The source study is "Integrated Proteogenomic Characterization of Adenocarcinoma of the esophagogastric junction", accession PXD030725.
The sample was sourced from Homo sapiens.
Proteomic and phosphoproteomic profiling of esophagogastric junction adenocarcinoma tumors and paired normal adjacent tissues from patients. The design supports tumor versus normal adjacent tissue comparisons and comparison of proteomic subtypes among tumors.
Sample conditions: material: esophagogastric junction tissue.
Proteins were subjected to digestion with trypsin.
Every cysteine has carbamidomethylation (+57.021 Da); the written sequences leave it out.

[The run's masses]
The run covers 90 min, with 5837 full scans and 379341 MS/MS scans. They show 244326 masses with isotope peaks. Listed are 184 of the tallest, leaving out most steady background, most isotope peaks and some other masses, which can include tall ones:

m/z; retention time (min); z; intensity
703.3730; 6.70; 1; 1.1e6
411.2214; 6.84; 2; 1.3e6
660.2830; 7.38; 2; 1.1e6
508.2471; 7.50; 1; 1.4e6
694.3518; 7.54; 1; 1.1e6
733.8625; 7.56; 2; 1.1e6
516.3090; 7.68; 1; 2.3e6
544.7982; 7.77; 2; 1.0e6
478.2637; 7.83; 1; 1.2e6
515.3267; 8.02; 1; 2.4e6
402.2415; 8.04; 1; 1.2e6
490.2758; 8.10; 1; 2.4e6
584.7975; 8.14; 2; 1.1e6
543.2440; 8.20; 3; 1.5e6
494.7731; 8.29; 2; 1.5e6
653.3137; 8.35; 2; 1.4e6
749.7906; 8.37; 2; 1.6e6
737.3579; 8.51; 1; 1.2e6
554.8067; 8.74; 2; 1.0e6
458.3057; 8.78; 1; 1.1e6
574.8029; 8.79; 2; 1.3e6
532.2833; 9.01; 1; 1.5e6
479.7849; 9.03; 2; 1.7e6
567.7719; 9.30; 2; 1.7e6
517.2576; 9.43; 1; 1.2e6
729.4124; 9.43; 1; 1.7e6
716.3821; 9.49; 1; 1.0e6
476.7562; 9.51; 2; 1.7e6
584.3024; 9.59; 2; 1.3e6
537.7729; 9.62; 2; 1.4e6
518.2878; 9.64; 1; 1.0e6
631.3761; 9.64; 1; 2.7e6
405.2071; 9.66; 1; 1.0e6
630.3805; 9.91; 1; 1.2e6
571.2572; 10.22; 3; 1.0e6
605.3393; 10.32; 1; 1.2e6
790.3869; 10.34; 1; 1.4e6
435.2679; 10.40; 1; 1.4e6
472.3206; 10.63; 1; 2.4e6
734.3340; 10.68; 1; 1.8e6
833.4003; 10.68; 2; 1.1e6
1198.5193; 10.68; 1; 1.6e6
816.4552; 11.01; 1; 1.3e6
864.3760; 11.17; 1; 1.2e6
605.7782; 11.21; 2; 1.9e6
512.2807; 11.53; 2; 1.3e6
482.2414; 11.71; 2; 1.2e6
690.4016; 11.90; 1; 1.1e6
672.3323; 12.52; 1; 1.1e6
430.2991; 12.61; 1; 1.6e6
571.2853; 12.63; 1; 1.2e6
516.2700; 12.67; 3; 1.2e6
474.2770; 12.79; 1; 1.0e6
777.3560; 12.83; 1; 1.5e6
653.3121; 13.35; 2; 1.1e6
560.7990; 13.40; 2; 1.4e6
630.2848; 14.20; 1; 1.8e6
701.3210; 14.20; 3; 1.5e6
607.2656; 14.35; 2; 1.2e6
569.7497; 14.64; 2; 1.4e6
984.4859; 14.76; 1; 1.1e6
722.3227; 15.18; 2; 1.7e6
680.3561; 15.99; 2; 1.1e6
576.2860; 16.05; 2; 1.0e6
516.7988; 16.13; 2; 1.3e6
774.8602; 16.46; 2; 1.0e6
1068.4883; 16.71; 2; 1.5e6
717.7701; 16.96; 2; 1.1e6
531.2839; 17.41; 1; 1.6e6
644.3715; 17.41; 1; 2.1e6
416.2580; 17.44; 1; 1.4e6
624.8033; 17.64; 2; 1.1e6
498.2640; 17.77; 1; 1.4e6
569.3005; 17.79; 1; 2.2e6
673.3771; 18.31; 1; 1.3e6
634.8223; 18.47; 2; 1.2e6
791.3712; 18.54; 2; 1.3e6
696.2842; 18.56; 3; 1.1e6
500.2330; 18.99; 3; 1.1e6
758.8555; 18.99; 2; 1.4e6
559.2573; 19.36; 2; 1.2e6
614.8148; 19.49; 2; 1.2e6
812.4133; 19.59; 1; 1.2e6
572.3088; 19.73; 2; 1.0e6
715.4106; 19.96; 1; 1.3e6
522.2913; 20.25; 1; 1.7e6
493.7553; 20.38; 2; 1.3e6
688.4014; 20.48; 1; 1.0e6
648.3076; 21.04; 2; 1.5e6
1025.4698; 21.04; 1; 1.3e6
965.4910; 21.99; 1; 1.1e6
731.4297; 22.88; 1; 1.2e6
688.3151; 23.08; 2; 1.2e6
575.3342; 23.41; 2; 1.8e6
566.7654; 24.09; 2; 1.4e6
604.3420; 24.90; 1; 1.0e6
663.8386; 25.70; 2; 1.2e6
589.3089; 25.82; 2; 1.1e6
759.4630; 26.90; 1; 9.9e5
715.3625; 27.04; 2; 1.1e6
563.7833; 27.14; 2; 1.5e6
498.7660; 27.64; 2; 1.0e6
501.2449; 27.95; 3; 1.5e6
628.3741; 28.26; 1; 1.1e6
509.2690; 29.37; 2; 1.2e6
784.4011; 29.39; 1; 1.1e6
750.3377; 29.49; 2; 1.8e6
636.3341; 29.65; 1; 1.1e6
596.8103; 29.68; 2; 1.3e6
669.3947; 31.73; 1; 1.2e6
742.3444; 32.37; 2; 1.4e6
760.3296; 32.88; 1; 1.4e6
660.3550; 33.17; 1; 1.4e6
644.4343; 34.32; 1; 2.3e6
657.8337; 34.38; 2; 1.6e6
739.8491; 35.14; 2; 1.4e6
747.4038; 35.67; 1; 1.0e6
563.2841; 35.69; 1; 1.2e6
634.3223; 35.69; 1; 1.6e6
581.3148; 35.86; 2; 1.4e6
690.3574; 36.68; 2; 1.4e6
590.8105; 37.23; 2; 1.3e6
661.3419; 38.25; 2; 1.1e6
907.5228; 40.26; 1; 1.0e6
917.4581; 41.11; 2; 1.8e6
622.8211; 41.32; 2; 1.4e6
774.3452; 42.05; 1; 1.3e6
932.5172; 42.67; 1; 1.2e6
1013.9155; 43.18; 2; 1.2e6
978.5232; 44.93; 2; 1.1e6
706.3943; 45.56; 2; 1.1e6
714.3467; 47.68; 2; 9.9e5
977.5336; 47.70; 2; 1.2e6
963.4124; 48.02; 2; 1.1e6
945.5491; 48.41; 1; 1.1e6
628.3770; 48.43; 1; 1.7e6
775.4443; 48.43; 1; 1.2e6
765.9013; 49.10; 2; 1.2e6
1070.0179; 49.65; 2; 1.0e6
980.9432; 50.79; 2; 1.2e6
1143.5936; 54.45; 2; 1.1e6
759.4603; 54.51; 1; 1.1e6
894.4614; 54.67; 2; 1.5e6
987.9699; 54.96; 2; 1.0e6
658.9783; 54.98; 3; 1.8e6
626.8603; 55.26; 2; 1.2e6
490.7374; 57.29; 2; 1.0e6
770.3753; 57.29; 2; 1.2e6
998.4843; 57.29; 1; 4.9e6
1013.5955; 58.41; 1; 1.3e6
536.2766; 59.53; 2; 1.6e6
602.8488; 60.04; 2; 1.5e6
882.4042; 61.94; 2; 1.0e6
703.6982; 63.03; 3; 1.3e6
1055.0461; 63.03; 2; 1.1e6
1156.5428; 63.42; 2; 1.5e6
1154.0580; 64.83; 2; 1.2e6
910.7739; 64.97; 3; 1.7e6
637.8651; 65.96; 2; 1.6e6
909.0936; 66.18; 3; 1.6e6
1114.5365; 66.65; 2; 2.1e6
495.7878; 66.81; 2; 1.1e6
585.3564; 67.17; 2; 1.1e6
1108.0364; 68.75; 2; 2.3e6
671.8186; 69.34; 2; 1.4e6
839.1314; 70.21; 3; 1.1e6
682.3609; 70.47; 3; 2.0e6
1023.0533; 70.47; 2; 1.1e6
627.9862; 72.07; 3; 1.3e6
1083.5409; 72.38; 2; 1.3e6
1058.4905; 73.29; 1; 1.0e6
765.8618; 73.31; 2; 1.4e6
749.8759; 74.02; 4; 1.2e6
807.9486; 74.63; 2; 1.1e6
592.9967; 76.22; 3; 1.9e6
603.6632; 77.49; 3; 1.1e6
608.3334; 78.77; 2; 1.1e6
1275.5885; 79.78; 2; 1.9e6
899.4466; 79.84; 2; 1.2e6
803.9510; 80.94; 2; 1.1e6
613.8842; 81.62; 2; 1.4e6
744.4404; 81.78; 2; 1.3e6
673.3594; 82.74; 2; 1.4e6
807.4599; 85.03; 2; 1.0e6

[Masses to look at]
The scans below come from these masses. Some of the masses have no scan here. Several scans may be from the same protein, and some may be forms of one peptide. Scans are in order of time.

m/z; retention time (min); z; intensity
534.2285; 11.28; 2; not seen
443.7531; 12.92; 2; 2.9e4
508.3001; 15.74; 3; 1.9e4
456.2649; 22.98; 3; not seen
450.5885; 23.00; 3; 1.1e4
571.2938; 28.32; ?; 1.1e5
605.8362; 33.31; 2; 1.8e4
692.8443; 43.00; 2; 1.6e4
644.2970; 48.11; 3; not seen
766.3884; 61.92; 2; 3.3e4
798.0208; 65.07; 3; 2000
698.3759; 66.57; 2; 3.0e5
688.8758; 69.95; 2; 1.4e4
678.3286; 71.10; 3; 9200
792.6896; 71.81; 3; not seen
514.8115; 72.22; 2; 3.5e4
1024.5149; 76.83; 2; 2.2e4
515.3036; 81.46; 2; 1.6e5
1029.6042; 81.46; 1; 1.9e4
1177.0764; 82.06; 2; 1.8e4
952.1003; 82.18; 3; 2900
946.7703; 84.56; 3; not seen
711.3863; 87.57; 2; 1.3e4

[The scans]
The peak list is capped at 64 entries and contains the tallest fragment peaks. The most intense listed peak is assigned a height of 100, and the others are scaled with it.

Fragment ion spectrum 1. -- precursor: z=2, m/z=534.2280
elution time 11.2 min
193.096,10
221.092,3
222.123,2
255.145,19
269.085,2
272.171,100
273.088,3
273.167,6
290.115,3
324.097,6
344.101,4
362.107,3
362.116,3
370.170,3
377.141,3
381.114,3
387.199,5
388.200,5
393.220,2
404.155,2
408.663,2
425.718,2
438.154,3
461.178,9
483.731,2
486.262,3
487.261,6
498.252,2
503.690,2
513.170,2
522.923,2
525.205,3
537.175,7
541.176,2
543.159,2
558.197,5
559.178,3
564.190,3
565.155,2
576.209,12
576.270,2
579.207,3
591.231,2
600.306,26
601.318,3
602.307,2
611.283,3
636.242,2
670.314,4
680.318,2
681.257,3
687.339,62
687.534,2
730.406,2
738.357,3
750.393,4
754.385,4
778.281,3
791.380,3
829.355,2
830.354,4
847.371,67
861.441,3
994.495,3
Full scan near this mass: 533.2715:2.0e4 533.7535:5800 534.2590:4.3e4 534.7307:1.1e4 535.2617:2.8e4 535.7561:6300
Peptide call: GYCSNVDPR (prob. 99%)
Source protein: Eosinophil peroxidase (EPX, P11678)
Ion assignments: 193.096 [a2], 221.092 [b2], 255.145 [y2-NH3], 272.171 [y2], 324.097 [internal YC], 370.170 [y3-NH3], 387.199 [y3], 461.178 [internal CSNV], 486.262 [y4], 564.190 [b5-H2O], 600.306 [y5], 670.314 [y6-NH3], 681.257 [b6], 687.339 [y6], 778.281 [b7-H2O], 829.355 [y7-H2O], 830.354 [y7-NH3], 847.371 [y7]

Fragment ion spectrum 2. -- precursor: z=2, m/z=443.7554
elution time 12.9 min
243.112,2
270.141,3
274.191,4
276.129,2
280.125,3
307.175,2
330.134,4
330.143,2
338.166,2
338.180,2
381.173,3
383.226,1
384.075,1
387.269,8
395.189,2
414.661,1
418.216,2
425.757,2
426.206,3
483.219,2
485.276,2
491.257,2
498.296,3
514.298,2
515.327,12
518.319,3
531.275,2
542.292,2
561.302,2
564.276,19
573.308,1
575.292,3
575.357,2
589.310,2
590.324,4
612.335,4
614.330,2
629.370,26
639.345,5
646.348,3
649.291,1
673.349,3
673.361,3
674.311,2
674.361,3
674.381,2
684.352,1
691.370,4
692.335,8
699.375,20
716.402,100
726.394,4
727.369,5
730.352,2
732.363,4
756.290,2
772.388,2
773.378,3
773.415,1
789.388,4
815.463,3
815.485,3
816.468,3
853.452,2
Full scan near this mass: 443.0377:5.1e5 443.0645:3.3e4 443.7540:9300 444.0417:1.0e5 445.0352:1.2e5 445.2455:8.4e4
Peptide call: AVSNQIVR (prob. 99%)
Source protein: Eosinophil peroxidase (EPX, P11678)
Ion assignments: 387.269 [y3], 483.219 [b5-NH3], 498.296 [y4-NH3], 515.327 [y4], 629.370 [y5], 699.375 [y6-NH3], 716.402 [y6], 815.463 [y7]

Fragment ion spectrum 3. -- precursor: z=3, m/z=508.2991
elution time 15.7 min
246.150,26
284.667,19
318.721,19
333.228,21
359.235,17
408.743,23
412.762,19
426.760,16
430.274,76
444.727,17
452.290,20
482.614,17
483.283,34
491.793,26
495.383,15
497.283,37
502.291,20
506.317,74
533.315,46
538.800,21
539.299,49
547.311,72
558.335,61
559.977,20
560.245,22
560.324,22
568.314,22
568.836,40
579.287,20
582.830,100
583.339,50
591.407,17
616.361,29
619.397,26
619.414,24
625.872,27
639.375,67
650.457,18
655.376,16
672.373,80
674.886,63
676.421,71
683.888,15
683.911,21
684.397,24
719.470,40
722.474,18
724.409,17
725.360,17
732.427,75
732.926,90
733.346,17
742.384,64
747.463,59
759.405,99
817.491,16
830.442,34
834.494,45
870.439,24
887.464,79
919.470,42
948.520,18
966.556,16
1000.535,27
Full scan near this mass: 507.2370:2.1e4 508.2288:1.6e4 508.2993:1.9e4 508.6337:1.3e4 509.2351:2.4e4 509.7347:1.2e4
Peptide call: RRPLLGASNQALAR (prob. 99%)
Source protein: Eosinophil peroxidase (EPX, P11678)
Ion assignments: 246.150 [y2], 318.721 [b5++], 359.235 [y3], 430.274 [y4], 483.283 [b9++], 502.291 [parent-H2O+++], 506.317 [b4-NH3], 538.800 [b10-NH3++], 547.311 [b10++], 558.335 [y5], 582.830 [b11++], 619.397 [b5-NH3], 639.375 [b12++], 672.373 [y6], 674.886 [b13++], 676.421 [b6-NH3], 683.888 [y13++], 742.384 [y7-NH3], 747.463 [b7-NH3], 759.405 [y7], 830.442 [y8], 834.494 [b8-NH3], 870.439 [y9-NH3], 887.464 [y9], 948.520 [b9-NH3], 1000.535 [y10]

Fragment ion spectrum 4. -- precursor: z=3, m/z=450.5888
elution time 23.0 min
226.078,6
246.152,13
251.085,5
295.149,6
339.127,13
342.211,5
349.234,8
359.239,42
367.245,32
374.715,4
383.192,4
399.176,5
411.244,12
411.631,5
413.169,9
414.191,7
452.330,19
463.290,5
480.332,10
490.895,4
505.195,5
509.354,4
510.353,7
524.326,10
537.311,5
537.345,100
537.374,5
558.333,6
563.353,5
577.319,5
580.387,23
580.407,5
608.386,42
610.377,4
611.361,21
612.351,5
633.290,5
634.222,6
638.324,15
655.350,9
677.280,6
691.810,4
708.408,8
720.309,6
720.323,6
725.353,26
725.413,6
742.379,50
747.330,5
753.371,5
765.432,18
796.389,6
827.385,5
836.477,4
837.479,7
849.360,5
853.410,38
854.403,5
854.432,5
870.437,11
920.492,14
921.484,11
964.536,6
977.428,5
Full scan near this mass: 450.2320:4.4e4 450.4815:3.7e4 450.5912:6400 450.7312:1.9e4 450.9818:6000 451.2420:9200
Relative to scan 3, the neutral mass is about 173.13 Da lighter. The peaks in common include scan 3's y2, y3 and y5.
Peptide call: RPLLGASN[-17.0265]QALAR (prob. 70%)
Source protein: Eosinophil peroxidase (EPX, P11678), if the peptide is right
Ion assignments: 246.152 [y2], 342.211 [y3-NH3], 349.234 [b3-H2O], 359.239 [y3], 367.245 [b3], 452.330 [a4], 480.332 [b4], 509.354 [a5], 537.345 [b5], 558.333 [y5], 580.387 [a6], 608.386 [b6], 638.324 [y6-NH3], 655.350 [y6], 725.353 [y7-NH3], 742.379 [y7], 796.389 [y8-NH3], 853.410 [y9-NH3], 870.437 [y9], 920.492 [b9]

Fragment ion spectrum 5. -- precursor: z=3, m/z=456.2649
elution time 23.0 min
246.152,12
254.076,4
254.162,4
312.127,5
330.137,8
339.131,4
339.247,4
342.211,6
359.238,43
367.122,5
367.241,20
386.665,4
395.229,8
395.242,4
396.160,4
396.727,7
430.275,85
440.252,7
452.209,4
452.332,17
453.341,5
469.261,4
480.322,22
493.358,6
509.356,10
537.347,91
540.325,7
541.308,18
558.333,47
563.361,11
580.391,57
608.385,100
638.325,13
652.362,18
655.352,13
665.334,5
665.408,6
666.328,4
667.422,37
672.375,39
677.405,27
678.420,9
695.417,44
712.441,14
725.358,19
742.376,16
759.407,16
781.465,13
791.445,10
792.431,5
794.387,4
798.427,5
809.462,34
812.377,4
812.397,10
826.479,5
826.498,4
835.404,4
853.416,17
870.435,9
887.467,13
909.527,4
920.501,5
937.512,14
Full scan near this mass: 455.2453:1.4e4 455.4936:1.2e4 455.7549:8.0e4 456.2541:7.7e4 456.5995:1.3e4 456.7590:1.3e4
Relative to scan 3, this peptide measures about 156.10 Da lighter. Shared peaks include scan 3's y2, y3, y4, y5, y6, y7 and y9. Shifted by that mass, divided by the ion's charge: scan 3's b10++ to 469.261 (b9++ here).
Peptide call: RPLLGASNQALAR (prob. 99%)
Source protein: Eosinophil peroxidase (EPX, P11678)
Ion assignments: 246.152 [y2], 254.162 [b2], 312.127 [internal SNQ-H2O], 330.137 [internal SNQ], 339.247 [a3], 342.211 [y3-NH3], 359.238 [y3], 367.241 [b3], 430.275 [y4], 452.332 [a4], 469.261 [b9++], 480.322 [b4], 509.356 [a5], 537.347 [b5], 541.308 [y5-NH3], 558.333 [y5], 580.391 [a6], 608.385 [b6], 655.352 [y6-NH3], 667.422 [a7], 672.375 [y6], 677.405 [b7-H2O], 695.417 [b7], 742.376 [y7-NH3], 759.407 [y7], 781.465 [a8], 791.445 [b8-H2O], 792.431 [b8-NH3], 809.462 [b8], 870.435 [y9-NH3], 887.467 [y9], 909.527 [a9], 920.501 [b9-NH3], 937.512 [b9]

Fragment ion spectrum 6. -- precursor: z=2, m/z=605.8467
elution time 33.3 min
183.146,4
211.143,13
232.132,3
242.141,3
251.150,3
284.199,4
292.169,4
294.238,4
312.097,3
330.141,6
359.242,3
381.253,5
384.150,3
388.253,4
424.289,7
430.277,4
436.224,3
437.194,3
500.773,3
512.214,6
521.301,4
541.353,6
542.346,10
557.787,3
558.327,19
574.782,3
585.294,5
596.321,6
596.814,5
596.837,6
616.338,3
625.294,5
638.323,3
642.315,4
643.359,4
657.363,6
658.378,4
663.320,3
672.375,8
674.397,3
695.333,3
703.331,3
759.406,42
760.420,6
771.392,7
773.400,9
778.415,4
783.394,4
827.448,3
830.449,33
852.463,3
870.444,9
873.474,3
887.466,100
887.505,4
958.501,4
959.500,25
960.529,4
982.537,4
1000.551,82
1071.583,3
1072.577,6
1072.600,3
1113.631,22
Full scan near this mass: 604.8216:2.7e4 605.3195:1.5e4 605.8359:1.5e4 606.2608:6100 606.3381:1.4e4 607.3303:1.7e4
Relative to scan 5, this peptide measures about 156.09 Da lighter. Recurring here: that scan's y3, y4, y5, y6, y7 and y9. Shifted by that mass: scan 5's b3 to 211.143 (b2 here), b5 to 381.253 (b4 here).
Peptide call: PLLGASNQALAR (prob. 99%)
Source protein: Eosinophil peroxidase (EPX, P11678)
Ion assignments: 183.146 [a2], 211.143 [b2], 330.141 [internal SNQ], 359.242 [y3], 381.253 [b4], 430.277 [y4], 500.773 [y10++], 521.301 [b6-H2O], 558.327 [y5], 596.837 [parent-H2O++], 672.375 [y6], 759.406 [y7], 830.449 [y8], 852.463 [b9], 870.444 [y9-NH3], 887.466 [y9], 982.537 [y10-H2O], 1000.551 [y10], 1113.631 [y11]

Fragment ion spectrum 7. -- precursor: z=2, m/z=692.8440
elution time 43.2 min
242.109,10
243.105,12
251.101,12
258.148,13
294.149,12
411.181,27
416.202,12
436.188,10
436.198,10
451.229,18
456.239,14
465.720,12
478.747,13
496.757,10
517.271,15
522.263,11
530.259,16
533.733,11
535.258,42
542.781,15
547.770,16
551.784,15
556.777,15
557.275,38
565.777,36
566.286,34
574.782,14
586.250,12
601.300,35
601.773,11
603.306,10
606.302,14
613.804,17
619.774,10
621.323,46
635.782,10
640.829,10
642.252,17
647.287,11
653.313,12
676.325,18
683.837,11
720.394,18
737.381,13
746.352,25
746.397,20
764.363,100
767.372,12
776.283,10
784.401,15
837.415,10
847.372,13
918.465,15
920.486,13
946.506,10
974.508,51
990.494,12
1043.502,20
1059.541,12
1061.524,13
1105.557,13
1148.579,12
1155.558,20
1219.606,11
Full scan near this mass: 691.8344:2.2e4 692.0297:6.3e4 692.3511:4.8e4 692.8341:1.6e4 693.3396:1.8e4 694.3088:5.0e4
Peptide call: ASAPNSHVPLSSAF (prob. 99%)
Source protein: Eosinophil peroxidase (EPX, P11678)
Ion assignments: 411.181 [y4], 436.188 [internal PNSH], 456.239 [internal PLSSA], 478.747 [b10-H2O++], 522.263 [b11-H2O++], 535.258 [internal PNSHV], 565.777 [b12-H2O++], 574.782 [b12++], 601.300 [b13-H2O++], 603.306 [y6-H2O], 613.804 [y12++], 621.323 [y6], 647.287 [b7-H2O], 683.837 [parent-H2O++], 720.394 [y7], 746.352 [b8-H2O], 764.363 [b8], 946.506 [a10], 974.508 [b10], 1043.502 [b11-H2O], 1061.524 [b11], 1148.579 [b12], 1155.558 [y11], 1219.606 [b13]

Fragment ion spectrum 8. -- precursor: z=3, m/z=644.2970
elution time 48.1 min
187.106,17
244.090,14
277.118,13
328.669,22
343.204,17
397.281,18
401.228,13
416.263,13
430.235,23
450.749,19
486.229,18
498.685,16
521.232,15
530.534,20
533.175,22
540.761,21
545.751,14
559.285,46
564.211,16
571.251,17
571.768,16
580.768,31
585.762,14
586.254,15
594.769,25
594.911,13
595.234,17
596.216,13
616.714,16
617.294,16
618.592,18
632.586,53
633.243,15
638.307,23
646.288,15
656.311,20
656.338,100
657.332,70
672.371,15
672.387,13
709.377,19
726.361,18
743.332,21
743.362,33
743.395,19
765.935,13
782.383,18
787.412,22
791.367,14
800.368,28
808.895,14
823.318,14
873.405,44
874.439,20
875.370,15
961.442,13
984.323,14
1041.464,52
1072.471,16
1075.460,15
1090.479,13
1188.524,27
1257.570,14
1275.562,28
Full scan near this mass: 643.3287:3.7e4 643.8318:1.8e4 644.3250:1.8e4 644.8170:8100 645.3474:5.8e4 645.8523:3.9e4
Peptide call: GQFIDHDLDFSPESPAR (prob. 99%)
Source protein: Eosinophil peroxidase (EPX, P11678)
Ion assignments: 328.669 [y6++], 343.204 [y3], 430.235 [y4], 521.232 [b9++], 559.285 [y5], 585.762 [b10-H2O++], 586.254 [b10-NH3++], 594.769 [b10++], 617.294 [y11++], 638.307 [parent-H2O+++], 656.338 [y6], 743.332 [y13++], 743.362 [y7], 791.367 [y14-NH3++], 873.405 [y15++], 1041.464 [b9], 1188.524 [b10], 1257.570 [b11-H2O], 1275.562 [b11]

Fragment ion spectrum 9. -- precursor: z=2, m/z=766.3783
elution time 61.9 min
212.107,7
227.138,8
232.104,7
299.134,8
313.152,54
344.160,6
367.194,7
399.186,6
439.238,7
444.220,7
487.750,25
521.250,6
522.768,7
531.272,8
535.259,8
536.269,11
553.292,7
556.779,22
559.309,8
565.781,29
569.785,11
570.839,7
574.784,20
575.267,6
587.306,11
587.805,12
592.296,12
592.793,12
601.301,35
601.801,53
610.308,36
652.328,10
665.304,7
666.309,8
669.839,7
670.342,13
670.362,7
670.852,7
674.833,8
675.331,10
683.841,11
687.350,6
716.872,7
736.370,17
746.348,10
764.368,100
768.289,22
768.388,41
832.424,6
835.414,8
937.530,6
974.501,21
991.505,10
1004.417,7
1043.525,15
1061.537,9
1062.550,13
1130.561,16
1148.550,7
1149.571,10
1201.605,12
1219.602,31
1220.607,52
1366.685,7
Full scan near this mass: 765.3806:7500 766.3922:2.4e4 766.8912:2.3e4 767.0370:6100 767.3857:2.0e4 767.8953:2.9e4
Compared with scan 7, the neutral mass is about 147.07 Da heavier. The peaks in common include that scan's b8, b10, b11, b12++ and b13. Shifted by that mass, divided by the ion's charge: scan 7's y6 to 768.388 (y7 here), y12++ to 687.350 (y13++ here).
Peptide call: ASAPNSHVPLSSAFF (prob. 99%)
Source protein: Eosinophil peroxidase (EPX, P11678)
Ion assignments: 212.107 [b3-H2O], 299.134 [internal PNS], 313.152 [y2], 487.750 [b10++], 522.768 [b11-NH3++], 531.272 [b11++], 535.259 [internal PNSHV], 565.781 [b12-H2O++], 574.784 [b12++], 601.301 [b13-H2O++], 601.801 [b13-NH3++], 610.308 [b13++], 665.304 [b7], 674.833 [b14-H2O++], 675.331 [b14-NH3++], 683.841 [b14++], 687.350 [y13++], 736.370 [a8], 746.348 [b8-H2O], 764.368 [b8], 768.388 [y7], 974.501 [b10], 1043.525 [b11-H2O], 1061.537 [b11], 1130.561 [b12-H2O], 1148.550 [b12], 1201.605 [b13-H2O], 1219.602 [b13], 1366.685 [b14]

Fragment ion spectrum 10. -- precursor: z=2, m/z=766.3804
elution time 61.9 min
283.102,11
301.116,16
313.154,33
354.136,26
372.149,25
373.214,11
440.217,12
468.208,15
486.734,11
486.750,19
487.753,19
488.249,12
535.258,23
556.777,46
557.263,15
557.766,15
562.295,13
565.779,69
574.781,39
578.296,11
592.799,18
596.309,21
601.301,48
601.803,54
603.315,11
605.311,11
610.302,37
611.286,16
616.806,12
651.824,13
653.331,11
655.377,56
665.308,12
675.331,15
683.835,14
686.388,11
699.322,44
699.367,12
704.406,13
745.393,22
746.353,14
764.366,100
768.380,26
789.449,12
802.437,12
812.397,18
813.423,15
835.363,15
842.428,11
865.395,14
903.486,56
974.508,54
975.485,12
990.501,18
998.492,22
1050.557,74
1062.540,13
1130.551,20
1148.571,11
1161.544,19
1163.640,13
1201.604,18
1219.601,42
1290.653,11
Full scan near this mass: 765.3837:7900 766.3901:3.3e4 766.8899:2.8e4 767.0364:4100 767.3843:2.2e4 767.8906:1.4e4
Same precursor as scan 9 and at about the same time. Shared peaks include that scan's b10++, b12, b12++, b13, b13++, b14++, y2 and y7.
Peptide call: ASAPNSHVPLSSAFF (prob. 99%)
Source protein: Eosinophil peroxidase (EPX, P11678)
Ion assignments: 313.154 [y2], 487.753 [b10++], 535.258 [internal PNSHV], 565.779 [b12-H2O++], 574.781 [b12++], 601.301 [b13-H2O++], 601.803 [b13-H2O++ isotope], 603.315 [internal PLSSAF], 610.302 [b13++], 651.824 [y12++], 653.331 [y6-H2O], 665.308 [b7], 675.331 [b14-NH3++], 683.835 [b14++], 746.353 [b8-H2O], 764.366 [b8], 768.380 [y7], 974.508 [b10], 1130.551 [b12-H2O], 1148.571 [b12], 1201.604 [b13-H2O], 1219.601 [b13]

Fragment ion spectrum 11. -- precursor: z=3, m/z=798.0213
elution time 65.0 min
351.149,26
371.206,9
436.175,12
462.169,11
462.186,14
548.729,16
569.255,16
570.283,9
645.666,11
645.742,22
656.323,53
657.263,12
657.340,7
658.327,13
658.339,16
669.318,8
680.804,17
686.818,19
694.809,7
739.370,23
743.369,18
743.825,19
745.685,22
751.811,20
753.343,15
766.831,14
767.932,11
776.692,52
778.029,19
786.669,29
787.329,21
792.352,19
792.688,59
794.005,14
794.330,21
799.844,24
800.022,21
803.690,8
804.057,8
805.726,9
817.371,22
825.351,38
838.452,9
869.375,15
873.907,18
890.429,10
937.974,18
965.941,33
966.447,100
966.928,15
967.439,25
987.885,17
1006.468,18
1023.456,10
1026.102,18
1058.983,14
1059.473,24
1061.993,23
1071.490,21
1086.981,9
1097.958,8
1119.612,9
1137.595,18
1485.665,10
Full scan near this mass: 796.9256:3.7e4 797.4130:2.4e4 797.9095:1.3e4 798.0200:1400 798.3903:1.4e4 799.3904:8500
Relative to scan 8, this peptide measures about 461.17 Da heavier. Recurring here: that scan's y6 and y7. Shifted by that mass, divided by the ion's charge: that scan's b9++ to 751.811 (b12++ here), b10++ to 825.351 (b13++ here).
Peptide call: M[+15.9949]QWGQFIDHDLDFSPESPAR (prob. 60%)
Source protein: Eosinophil peroxidase (EPX, P11678), if the peptide is right
Ion assignments: 462.186 [b3], 656.323 [y6], 743.369 [y7], 751.811 [b12++], 776.692 [parent-CH4SO+++], 792.352 [parent-NH3+++], 794.330 [b6], 825.351 [b13++], 890.429 [y8], 965.941 [y17++], 1058.983 [y18++], 1485.665 [y13]

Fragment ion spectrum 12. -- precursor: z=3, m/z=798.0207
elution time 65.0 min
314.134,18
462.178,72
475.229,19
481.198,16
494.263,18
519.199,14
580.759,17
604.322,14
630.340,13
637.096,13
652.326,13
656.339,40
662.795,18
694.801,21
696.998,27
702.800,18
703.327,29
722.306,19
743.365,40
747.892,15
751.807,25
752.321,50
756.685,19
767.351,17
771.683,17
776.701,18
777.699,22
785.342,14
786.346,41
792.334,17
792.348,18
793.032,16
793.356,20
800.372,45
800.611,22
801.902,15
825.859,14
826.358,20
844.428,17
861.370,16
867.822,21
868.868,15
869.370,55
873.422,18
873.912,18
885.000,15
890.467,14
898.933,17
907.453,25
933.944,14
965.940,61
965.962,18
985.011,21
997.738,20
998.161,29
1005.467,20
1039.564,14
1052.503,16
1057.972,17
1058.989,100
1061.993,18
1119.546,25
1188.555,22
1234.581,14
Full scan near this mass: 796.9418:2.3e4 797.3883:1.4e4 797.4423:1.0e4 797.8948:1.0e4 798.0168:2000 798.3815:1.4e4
Compared with scan 8, this peptide measures about 461.17 Da heavier. The peaks in common include that scan's y6, y7 and y15++. Shifted by that mass, divided by the ion's charge: that scan's b9++ to 751.807 (b12++ here).
Peptide call: M[+15.9949]QWGQFIDHDLDFSPESPAR (prob. 70%)
Source protein: Eosinophil peroxidase (EPX, P11678), if the peptide is right
Ion assignments: 314.134 [internal SPE], 462.178 [b3], 519.199 [b4], 656.339 [y6], 743.365 [y7], 751.807 [b12++], 792.348 [parent-NH3+++], 868.868 [b14++], 873.422 [y15++], 965.940 [y17++], 1005.467 [y9], 1058.989 [y18++]

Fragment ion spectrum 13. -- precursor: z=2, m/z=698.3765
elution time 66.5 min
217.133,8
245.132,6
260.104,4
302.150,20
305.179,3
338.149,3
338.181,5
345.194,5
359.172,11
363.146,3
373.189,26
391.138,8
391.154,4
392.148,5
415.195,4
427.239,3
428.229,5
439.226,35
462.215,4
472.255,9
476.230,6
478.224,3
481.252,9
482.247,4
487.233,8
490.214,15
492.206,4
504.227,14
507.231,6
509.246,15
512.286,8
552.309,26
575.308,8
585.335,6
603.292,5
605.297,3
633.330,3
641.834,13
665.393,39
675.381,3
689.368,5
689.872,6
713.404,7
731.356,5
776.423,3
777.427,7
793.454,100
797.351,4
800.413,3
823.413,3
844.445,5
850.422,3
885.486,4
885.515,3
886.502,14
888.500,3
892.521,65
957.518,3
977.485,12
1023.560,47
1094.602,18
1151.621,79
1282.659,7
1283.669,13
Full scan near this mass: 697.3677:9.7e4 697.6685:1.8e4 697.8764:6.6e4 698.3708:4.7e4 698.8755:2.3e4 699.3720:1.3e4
Peptide call: IMGAMVQIITYR (prob. 99%)
Source protein: Eosinophil peroxidase (EPX, P11678)
Ion assignments: 217.133 [a2], 245.132 [b2], 260.104 [internal MGA], 302.150 [b3], 338.181 [y2], 345.194 [a4], 359.172 [internal MVQ], 373.189 [b4], 439.226 [y3], 472.255 [internal MVQI], 504.227 [b5], 512.286 [y8++], 552.309 [y4], 603.292 [b6], 633.330 [y11-NH3++], 641.834 [y11++], 665.393 [y5], 689.368 [parent-H2O++], 689.872 [parent-NH3++], 731.356 [b7], 776.423 [y6-NH3], 793.454 [y6], 844.445 [b8], 892.521 [y7], 957.518 [b9], 1023.560 [y8], 1094.602 [y9], 1151.621 [y10], 1282.659 [y11]

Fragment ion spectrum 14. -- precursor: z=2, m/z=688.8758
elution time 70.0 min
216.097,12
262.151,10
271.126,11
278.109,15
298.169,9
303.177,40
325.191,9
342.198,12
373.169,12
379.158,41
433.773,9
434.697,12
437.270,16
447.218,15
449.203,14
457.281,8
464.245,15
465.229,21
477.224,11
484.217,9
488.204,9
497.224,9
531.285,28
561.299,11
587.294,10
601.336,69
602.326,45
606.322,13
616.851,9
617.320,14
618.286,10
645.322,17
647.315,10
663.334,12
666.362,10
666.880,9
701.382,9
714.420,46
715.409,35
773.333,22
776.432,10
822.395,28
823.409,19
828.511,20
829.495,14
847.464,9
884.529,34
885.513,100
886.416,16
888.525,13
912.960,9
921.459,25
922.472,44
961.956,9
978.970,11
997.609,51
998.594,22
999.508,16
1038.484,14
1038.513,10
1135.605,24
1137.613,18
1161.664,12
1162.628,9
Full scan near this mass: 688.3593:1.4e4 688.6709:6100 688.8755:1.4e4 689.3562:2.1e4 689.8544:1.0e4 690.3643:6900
Peptide call: TNYLGLLAIN[+0.9840]QR (prob. 95%)
Source protein: Eosinophil peroxidase (EPX, P11678)
Ion assignments: 216.097 [b2], 303.177 [y2], 379.158 [b3], 531.285 [y4], 602.326 [y5], 645.322 [b6-NH3], 715.409 [y6], 885.513 [y8], 998.594 [y9], 1161.664 [y10]

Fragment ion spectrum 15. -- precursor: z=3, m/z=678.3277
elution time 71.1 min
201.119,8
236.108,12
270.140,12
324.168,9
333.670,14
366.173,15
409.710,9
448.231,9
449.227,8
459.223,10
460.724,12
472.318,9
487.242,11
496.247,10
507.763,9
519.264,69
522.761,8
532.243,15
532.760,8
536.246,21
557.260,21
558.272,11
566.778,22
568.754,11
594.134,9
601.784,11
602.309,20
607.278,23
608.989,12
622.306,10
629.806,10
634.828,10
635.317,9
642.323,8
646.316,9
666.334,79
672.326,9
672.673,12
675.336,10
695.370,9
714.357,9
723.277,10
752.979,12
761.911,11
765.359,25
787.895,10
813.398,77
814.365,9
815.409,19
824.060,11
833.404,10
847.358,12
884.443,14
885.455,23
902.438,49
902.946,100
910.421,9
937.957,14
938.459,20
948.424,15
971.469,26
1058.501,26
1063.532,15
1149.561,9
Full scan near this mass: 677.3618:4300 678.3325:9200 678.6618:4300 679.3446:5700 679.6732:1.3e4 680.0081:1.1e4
Peptide call: ASAPN[+0.9840]SHVPLSSAFFASWR (prob. 90%)
Source protein: Eosinophil peroxidase (EPX, P11678)
Ion assignments: 324.168 [internal SHV], 333.670 [y5++], 448.231 [y3], 519.264 [y4], 522.761 [b11-H2O++], 536.246 [internal PN[+0.9840]SHV], 601.784 [b13-H2O++], 634.828 [y11++], 666.334 [y5], 672.326 [parent-H2O+++], 675.336 [b14-H2O++], 765.359 [b8], 787.895 [y14-NH3++], 813.398 [y6], 884.443 [y7], 902.438 [y16++], 902.946 [y16++ isotope], 937.957 [y17++], 938.459 [y17++ isotope], 971.469 [y8], 1058.501 [y9], 1149.561 [b12]

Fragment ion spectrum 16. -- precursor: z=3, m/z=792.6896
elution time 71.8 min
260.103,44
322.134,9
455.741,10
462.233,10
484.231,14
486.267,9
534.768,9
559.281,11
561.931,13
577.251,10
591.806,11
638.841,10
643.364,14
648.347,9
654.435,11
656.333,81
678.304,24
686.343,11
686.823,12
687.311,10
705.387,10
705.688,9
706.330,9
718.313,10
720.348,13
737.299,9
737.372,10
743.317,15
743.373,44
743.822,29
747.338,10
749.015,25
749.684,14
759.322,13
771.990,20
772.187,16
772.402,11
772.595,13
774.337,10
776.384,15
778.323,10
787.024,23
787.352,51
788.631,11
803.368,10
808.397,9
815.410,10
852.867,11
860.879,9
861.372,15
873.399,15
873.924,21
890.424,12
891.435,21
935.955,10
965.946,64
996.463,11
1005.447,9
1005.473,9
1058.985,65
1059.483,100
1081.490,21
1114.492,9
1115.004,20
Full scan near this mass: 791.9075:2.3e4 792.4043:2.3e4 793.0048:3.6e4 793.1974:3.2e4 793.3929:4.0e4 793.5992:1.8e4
Compared with scan 8, this peptide measures about 445.18 Da heavier. Shared peaks include scan 8's y5, y6, y7 and y15++. Moved by the same mass, divided by the ion's charge: scan 8's b9++ to 743.822 (b12++ here).
Peptide call: MQWGQFIDHDLDFSPESPAR (prob. 99%)
Source protein: Eosinophil peroxidase (EPX, P11678)
Ion assignments: 260.103 [b2], 559.281 [y5], 656.333 [y6], 706.330 [y18+++], 743.373 [y7], 743.822 [b12++], 749.015 [y19+++], 778.323 [b6], 787.024 [parent-NH3+++], 787.352 [parent-NH3+++ isotope], 860.879 [b14++], 873.399 [y15++], 890.424 [y8], 891.435 [b7], 965.946 [y17++], 1005.473 [y9], 1058.985 [y18++], 1059.483 [y18++ isotope], 1114.492 [y19-NH3++]

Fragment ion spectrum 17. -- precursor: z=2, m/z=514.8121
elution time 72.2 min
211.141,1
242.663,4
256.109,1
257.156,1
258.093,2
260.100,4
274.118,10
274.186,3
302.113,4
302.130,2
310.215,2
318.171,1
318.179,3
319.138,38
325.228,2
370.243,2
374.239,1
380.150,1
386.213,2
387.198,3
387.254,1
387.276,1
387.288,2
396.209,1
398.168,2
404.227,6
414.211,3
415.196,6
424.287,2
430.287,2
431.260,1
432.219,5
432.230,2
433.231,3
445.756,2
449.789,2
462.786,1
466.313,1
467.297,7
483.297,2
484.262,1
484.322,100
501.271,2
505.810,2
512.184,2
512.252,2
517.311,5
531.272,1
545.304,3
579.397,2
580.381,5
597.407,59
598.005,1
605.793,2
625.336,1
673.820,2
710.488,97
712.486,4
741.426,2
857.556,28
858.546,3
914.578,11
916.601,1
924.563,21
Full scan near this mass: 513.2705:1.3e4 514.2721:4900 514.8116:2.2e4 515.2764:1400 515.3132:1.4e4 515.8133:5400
Peptide call: NGFLLPLVR (prob. 99%)
Source protein: Eosinophil peroxidase (EPX, P11678)
Ion assignments: 211.141 [internal LP], 242.663 [y4++], 274.186 [y2], 302.113 [b3-NH3], 318.179 [internal GFL], 319.138 [b3], 370.243 [y3-NH3], 374.239 [internal FLL], 404.227 [a4], 414.211 [b4-H2O], 415.196 [b4-NH3], 431.260 [internal GFLL], 432.219 [b4], 466.313 [y4-H2O], 467.297 [y4-NH3], 484.322 [y4], 505.810 [parent-H2O++], 517.311 [a5], 545.304 [b5], 580.381 [y5-NH3], 597.407 [y5], 625.336 [b6-NH3], 710.488 [y6], 857.556 [y7], 914.578 [y8]

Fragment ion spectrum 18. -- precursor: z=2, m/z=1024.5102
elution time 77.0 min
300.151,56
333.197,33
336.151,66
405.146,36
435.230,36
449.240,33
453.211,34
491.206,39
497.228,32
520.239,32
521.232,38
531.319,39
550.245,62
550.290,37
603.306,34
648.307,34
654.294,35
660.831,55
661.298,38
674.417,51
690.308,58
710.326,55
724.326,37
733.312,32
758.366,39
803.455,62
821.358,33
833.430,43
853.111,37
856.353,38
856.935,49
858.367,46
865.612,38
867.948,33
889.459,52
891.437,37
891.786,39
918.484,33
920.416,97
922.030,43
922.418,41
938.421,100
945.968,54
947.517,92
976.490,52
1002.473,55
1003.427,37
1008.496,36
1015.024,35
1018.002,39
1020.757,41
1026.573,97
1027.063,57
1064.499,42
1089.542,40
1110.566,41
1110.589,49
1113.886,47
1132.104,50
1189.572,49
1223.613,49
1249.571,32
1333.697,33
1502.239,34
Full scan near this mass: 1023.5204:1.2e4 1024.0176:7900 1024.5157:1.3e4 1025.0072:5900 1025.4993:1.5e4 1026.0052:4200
Peptide call: TSFVDASMVYGSEVSLSLR (prob. 75%)
Source protein: Eosinophil peroxidase (EPX, P11678), if the peptide is right
Ion assignments: 336.151 [b3], 435.230 [b4], 550.245 [b5], 674.417 [y6], 690.308 [b7-H2O], 803.455 [y7], 821.358 [b8-H2O], 856.935 [y16++], 920.416 [b9-H2O], 938.421 [b9], 947.517 [y9], 1110.589 [y10]

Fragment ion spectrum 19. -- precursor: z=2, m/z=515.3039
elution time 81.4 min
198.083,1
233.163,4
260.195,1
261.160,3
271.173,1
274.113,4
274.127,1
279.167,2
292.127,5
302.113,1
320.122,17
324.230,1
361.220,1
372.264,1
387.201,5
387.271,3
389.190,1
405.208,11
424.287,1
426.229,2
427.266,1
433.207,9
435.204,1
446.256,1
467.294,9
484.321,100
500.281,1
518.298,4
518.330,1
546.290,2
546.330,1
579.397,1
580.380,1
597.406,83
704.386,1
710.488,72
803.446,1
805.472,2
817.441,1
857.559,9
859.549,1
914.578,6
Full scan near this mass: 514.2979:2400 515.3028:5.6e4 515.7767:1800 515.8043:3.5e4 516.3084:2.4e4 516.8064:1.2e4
Relative to scan 17, the neutral mass is about 0.98 Da heavier. Recurring here: that scan's y4, y5, y6, y7 and y8. Shifted by that mass: that scan's b3 to 320.122, b4 to 433.207, b5 to 546.290.
Peptide call: N[+0.9840]GFLLPLVR (prob. 99%)
Source protein: Eosinophil peroxidase (EPX, P11678)
Ion assignments: 233.163 [internal FL-CO], 261.160 [internal FL], 292.127 [a3], 302.113 [b3-H2O], 320.122 [b3], 387.271 [y3], 405.208 [a4], 433.207 [b4], 467.294 [y4-NH3], 484.321 [y4], 518.298 [a5], 546.290 [b5], 580.380 [y5-NH3], 597.406 [y5], 710.488 [y6], 857.559 [y7], 914.578 [y8]

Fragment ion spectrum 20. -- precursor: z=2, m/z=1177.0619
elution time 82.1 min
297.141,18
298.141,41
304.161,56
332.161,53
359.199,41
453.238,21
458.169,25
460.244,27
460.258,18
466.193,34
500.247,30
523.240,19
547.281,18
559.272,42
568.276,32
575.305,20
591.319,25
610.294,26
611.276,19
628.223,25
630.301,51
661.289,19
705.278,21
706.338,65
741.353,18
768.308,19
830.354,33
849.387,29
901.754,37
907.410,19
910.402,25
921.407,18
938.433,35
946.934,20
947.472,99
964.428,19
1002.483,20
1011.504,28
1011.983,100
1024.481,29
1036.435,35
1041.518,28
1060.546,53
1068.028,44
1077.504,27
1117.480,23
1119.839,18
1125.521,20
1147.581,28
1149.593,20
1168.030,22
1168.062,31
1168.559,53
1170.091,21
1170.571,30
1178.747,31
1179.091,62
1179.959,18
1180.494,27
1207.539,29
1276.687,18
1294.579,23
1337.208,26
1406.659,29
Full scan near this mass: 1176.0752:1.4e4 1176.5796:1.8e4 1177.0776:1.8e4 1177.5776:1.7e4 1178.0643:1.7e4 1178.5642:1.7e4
Peptide call: W[+31.9898]LPAEYEDGLSLPFGWTPSR (prob. 90%)
Source protein: Eosinophil peroxidase (EPX, P11678)
Ion assignments: 298.141 [internal PAE], 304.161 [a2], 332.161 [b2], 359.199 [y3], 460.258 [y4], 500.247 [b4], 611.276 [b5-H2O], 705.278 [internal PAEYED], 921.407 [b7], 947.472 [y8], 1002.483 [y18-H2O++], 1011.504 [y18++], 1036.435 [b8], 1060.546 [y9], 1068.028 [y19++], 1147.581 [y10], 1168.062 [parent-H2O++], 1168.559 [parent-NH3++], 1406.659 [b12]

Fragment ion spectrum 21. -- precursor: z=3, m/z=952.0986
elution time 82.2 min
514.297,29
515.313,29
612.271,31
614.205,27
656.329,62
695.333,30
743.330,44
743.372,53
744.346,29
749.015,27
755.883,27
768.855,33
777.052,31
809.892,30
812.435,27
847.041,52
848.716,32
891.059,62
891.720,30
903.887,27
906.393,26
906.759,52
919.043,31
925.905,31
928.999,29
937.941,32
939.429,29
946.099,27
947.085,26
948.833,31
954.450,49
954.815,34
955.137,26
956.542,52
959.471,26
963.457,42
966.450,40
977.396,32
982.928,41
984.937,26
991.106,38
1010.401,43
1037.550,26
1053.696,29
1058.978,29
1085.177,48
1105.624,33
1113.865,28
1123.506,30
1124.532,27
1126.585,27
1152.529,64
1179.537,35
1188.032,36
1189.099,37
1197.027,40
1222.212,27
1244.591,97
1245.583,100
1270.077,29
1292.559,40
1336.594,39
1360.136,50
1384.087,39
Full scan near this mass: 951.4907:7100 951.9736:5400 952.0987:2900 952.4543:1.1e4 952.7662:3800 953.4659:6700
Against scan 16, this peptide measures about 478.23 Da heavier. The peaks in common include scan 16's y6, y7 and y18++. Shifted by that mass, divided by the ion's charge: that scan's b12++ to 982.928 (b16++ here).
Peptide call: ALMFM[+15.9949]QWGQFIDHDLDFSPESPAR (prob. 75%); alternatively ALM[+15.9949]FMQWGQFIDHDLDFSPESPAR (prob. 15%)
The peaks do not settle the modification site.
Source protein: Eosinophil peroxidase (EPX, P11678)
Ion assignments for the first candidate: 656.329 [y6], 743.330 [y13++], 743.372 [y7], 847.041 [y21+++], 906.393 [b7-H2O], 946.099 [parent-H2O+++], 982.928 [b16++], 1058.978 [y18++], 1188.032 [y20-NH3++], 1270.077 [y21++]

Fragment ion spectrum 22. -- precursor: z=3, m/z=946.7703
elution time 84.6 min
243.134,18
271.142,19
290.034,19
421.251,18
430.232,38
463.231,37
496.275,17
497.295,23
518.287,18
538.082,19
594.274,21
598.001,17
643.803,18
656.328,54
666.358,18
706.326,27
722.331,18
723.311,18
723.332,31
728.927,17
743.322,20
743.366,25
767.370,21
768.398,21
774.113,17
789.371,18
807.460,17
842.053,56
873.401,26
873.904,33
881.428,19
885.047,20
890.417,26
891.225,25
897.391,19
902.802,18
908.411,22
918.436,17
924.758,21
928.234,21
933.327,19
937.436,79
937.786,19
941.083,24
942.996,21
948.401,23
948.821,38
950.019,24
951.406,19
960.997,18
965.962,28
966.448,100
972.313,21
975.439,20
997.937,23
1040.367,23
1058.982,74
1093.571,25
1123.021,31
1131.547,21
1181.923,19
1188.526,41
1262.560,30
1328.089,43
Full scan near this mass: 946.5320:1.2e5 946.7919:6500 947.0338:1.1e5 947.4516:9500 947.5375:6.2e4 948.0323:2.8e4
Against scan 16, this peptide measures about 462.24 Da heavier. Shared peaks include that scan's y6, y7, y15++, y17++ and y18++. Moved by the same mass: scan 16's b2 to 722.331 (b6 here).
Peptide call: ALMFMQWGQFIDHDLDFSPESPAR (prob. 90%)
Source protein: Eosinophil peroxidase (EPX, P11678)
Ion assignments: 271.142 [y5-H2O++], 430.232 [y4], 463.231 [b4], 594.274 [b5], 656.328 [y6], 722.331 [b6], 743.322 [y13++], 743.366 [y7], 873.401 [y15++], 873.904 [y15++ isotope], 890.417 [b7-H2O], 908.411 [b7], 937.436 [y16++], 941.083 [parent-NH3+++], 948.401 [b8-NH3], 965.962 [y17++], 1058.982 [y18++], 1123.021 [y19++], 1188.526 [y20++]

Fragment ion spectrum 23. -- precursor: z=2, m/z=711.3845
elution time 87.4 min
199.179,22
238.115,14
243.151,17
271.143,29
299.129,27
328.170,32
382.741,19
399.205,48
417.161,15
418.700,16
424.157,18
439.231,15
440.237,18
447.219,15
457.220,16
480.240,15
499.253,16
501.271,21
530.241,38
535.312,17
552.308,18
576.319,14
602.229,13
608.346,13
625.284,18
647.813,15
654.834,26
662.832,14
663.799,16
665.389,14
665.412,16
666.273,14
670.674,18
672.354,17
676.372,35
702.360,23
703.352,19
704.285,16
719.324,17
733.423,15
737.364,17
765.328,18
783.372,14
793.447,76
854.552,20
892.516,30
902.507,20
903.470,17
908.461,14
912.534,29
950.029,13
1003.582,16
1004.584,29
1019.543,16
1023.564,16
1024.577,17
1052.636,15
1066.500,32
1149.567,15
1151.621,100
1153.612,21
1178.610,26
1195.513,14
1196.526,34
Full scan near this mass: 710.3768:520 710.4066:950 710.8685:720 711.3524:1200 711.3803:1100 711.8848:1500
Compared with scan 13, the neutral mass is about 26.02 Da heavier. The peaks in common include scan 13's y3, y4, y5, y6, y7, y8 and y10. Shifted by that mass: that scan's b2 to 271.143, b3 to 328.170, b4 to 399.205, b5 to 530.241.
Peptide call: [+26.0157]-IMGAMVQIITYR (prob. 90%)
Source protein: Eosinophil peroxidase (EPX, P11678)
Ion assignments: 243.151 [a2], 271.143 [b2], 328.170 [b3], 399.205 [b4], 439.231 [y3], 530.241 [b5], 552.308 [y4], 576.319 [y10++], 665.389 [y5], 793.447 [y6], 892.516 [y7], 1023.564 [y8], 1151.621 [y10]

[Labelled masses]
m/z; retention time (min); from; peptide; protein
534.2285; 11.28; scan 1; GYCSNVDPR; EPX
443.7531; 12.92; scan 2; AVSNQIVR; EPX
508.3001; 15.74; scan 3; RRPLLGASNQALAR; EPX
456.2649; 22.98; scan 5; RPLLGASNQALAR; EPX
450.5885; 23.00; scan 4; RPLLGASN[-17.0265]QALAR (uncertain); EPX, if the peptide is right
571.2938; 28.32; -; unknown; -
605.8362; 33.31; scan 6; PLLGASNQALAR; EPX
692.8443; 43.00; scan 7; ASAPNSHVPLSSAF; EPX
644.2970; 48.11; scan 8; GQFIDHDLDFSPESPAR; EPX
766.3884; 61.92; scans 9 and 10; ASAPNSHVPLSSAFF; EPX
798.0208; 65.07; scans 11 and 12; M[+15.9949]QWGQFIDHDLDFSPESPAR (uncertain); EPX, if the peptide is right
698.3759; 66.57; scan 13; IMGAMVQIITYR; EPX
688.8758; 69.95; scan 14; TNYLGLLAIN[+0.9840]QR; EPX
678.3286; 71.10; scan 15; ASAPN[+0.9840]SHVPLSSAFFASWR; EPX
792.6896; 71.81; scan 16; MQWGQFIDHDLDFSPESPAR; EPX
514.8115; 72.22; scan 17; NGFLLPLVR; EPX
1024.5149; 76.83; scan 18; TSFVDASMVYGSEVSLSLR (uncertain); EPX, if the peptide is right
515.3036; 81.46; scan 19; N[+0.9840]GFLLPLVR; EPX
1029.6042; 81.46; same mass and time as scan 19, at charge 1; N[+0.9840]GFLLPLVR; EPX
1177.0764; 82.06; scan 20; W[+31.9898]LPAEYEDGLSLPFGWTPSR; EPX
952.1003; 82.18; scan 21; ALMFM[+15.9949]QWGQFIDHDLDFSPESPAR (site uncertain); EPX
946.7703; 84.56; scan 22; ALMFMQWGQFIDHDLDFSPESPAR; EPX
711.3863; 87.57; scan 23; [+26.0157]-IMGAMVQIITYR; EPX

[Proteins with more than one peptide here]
- Scans 1, 2, 3, 5, 6, 7, 8, 9, 10, 13, 14, 15, 16, 17, 19, 20, 21, 22 and 23: 15 peptides of Eosinophil peroxidase (EPX, P11678). These scans cover residues 156-189, 192-208, 221-244, 329-340, 421-432, 453-461 and 490-508 of its 715 residues. Scans 4, 11, 12 and 18 may belong here too.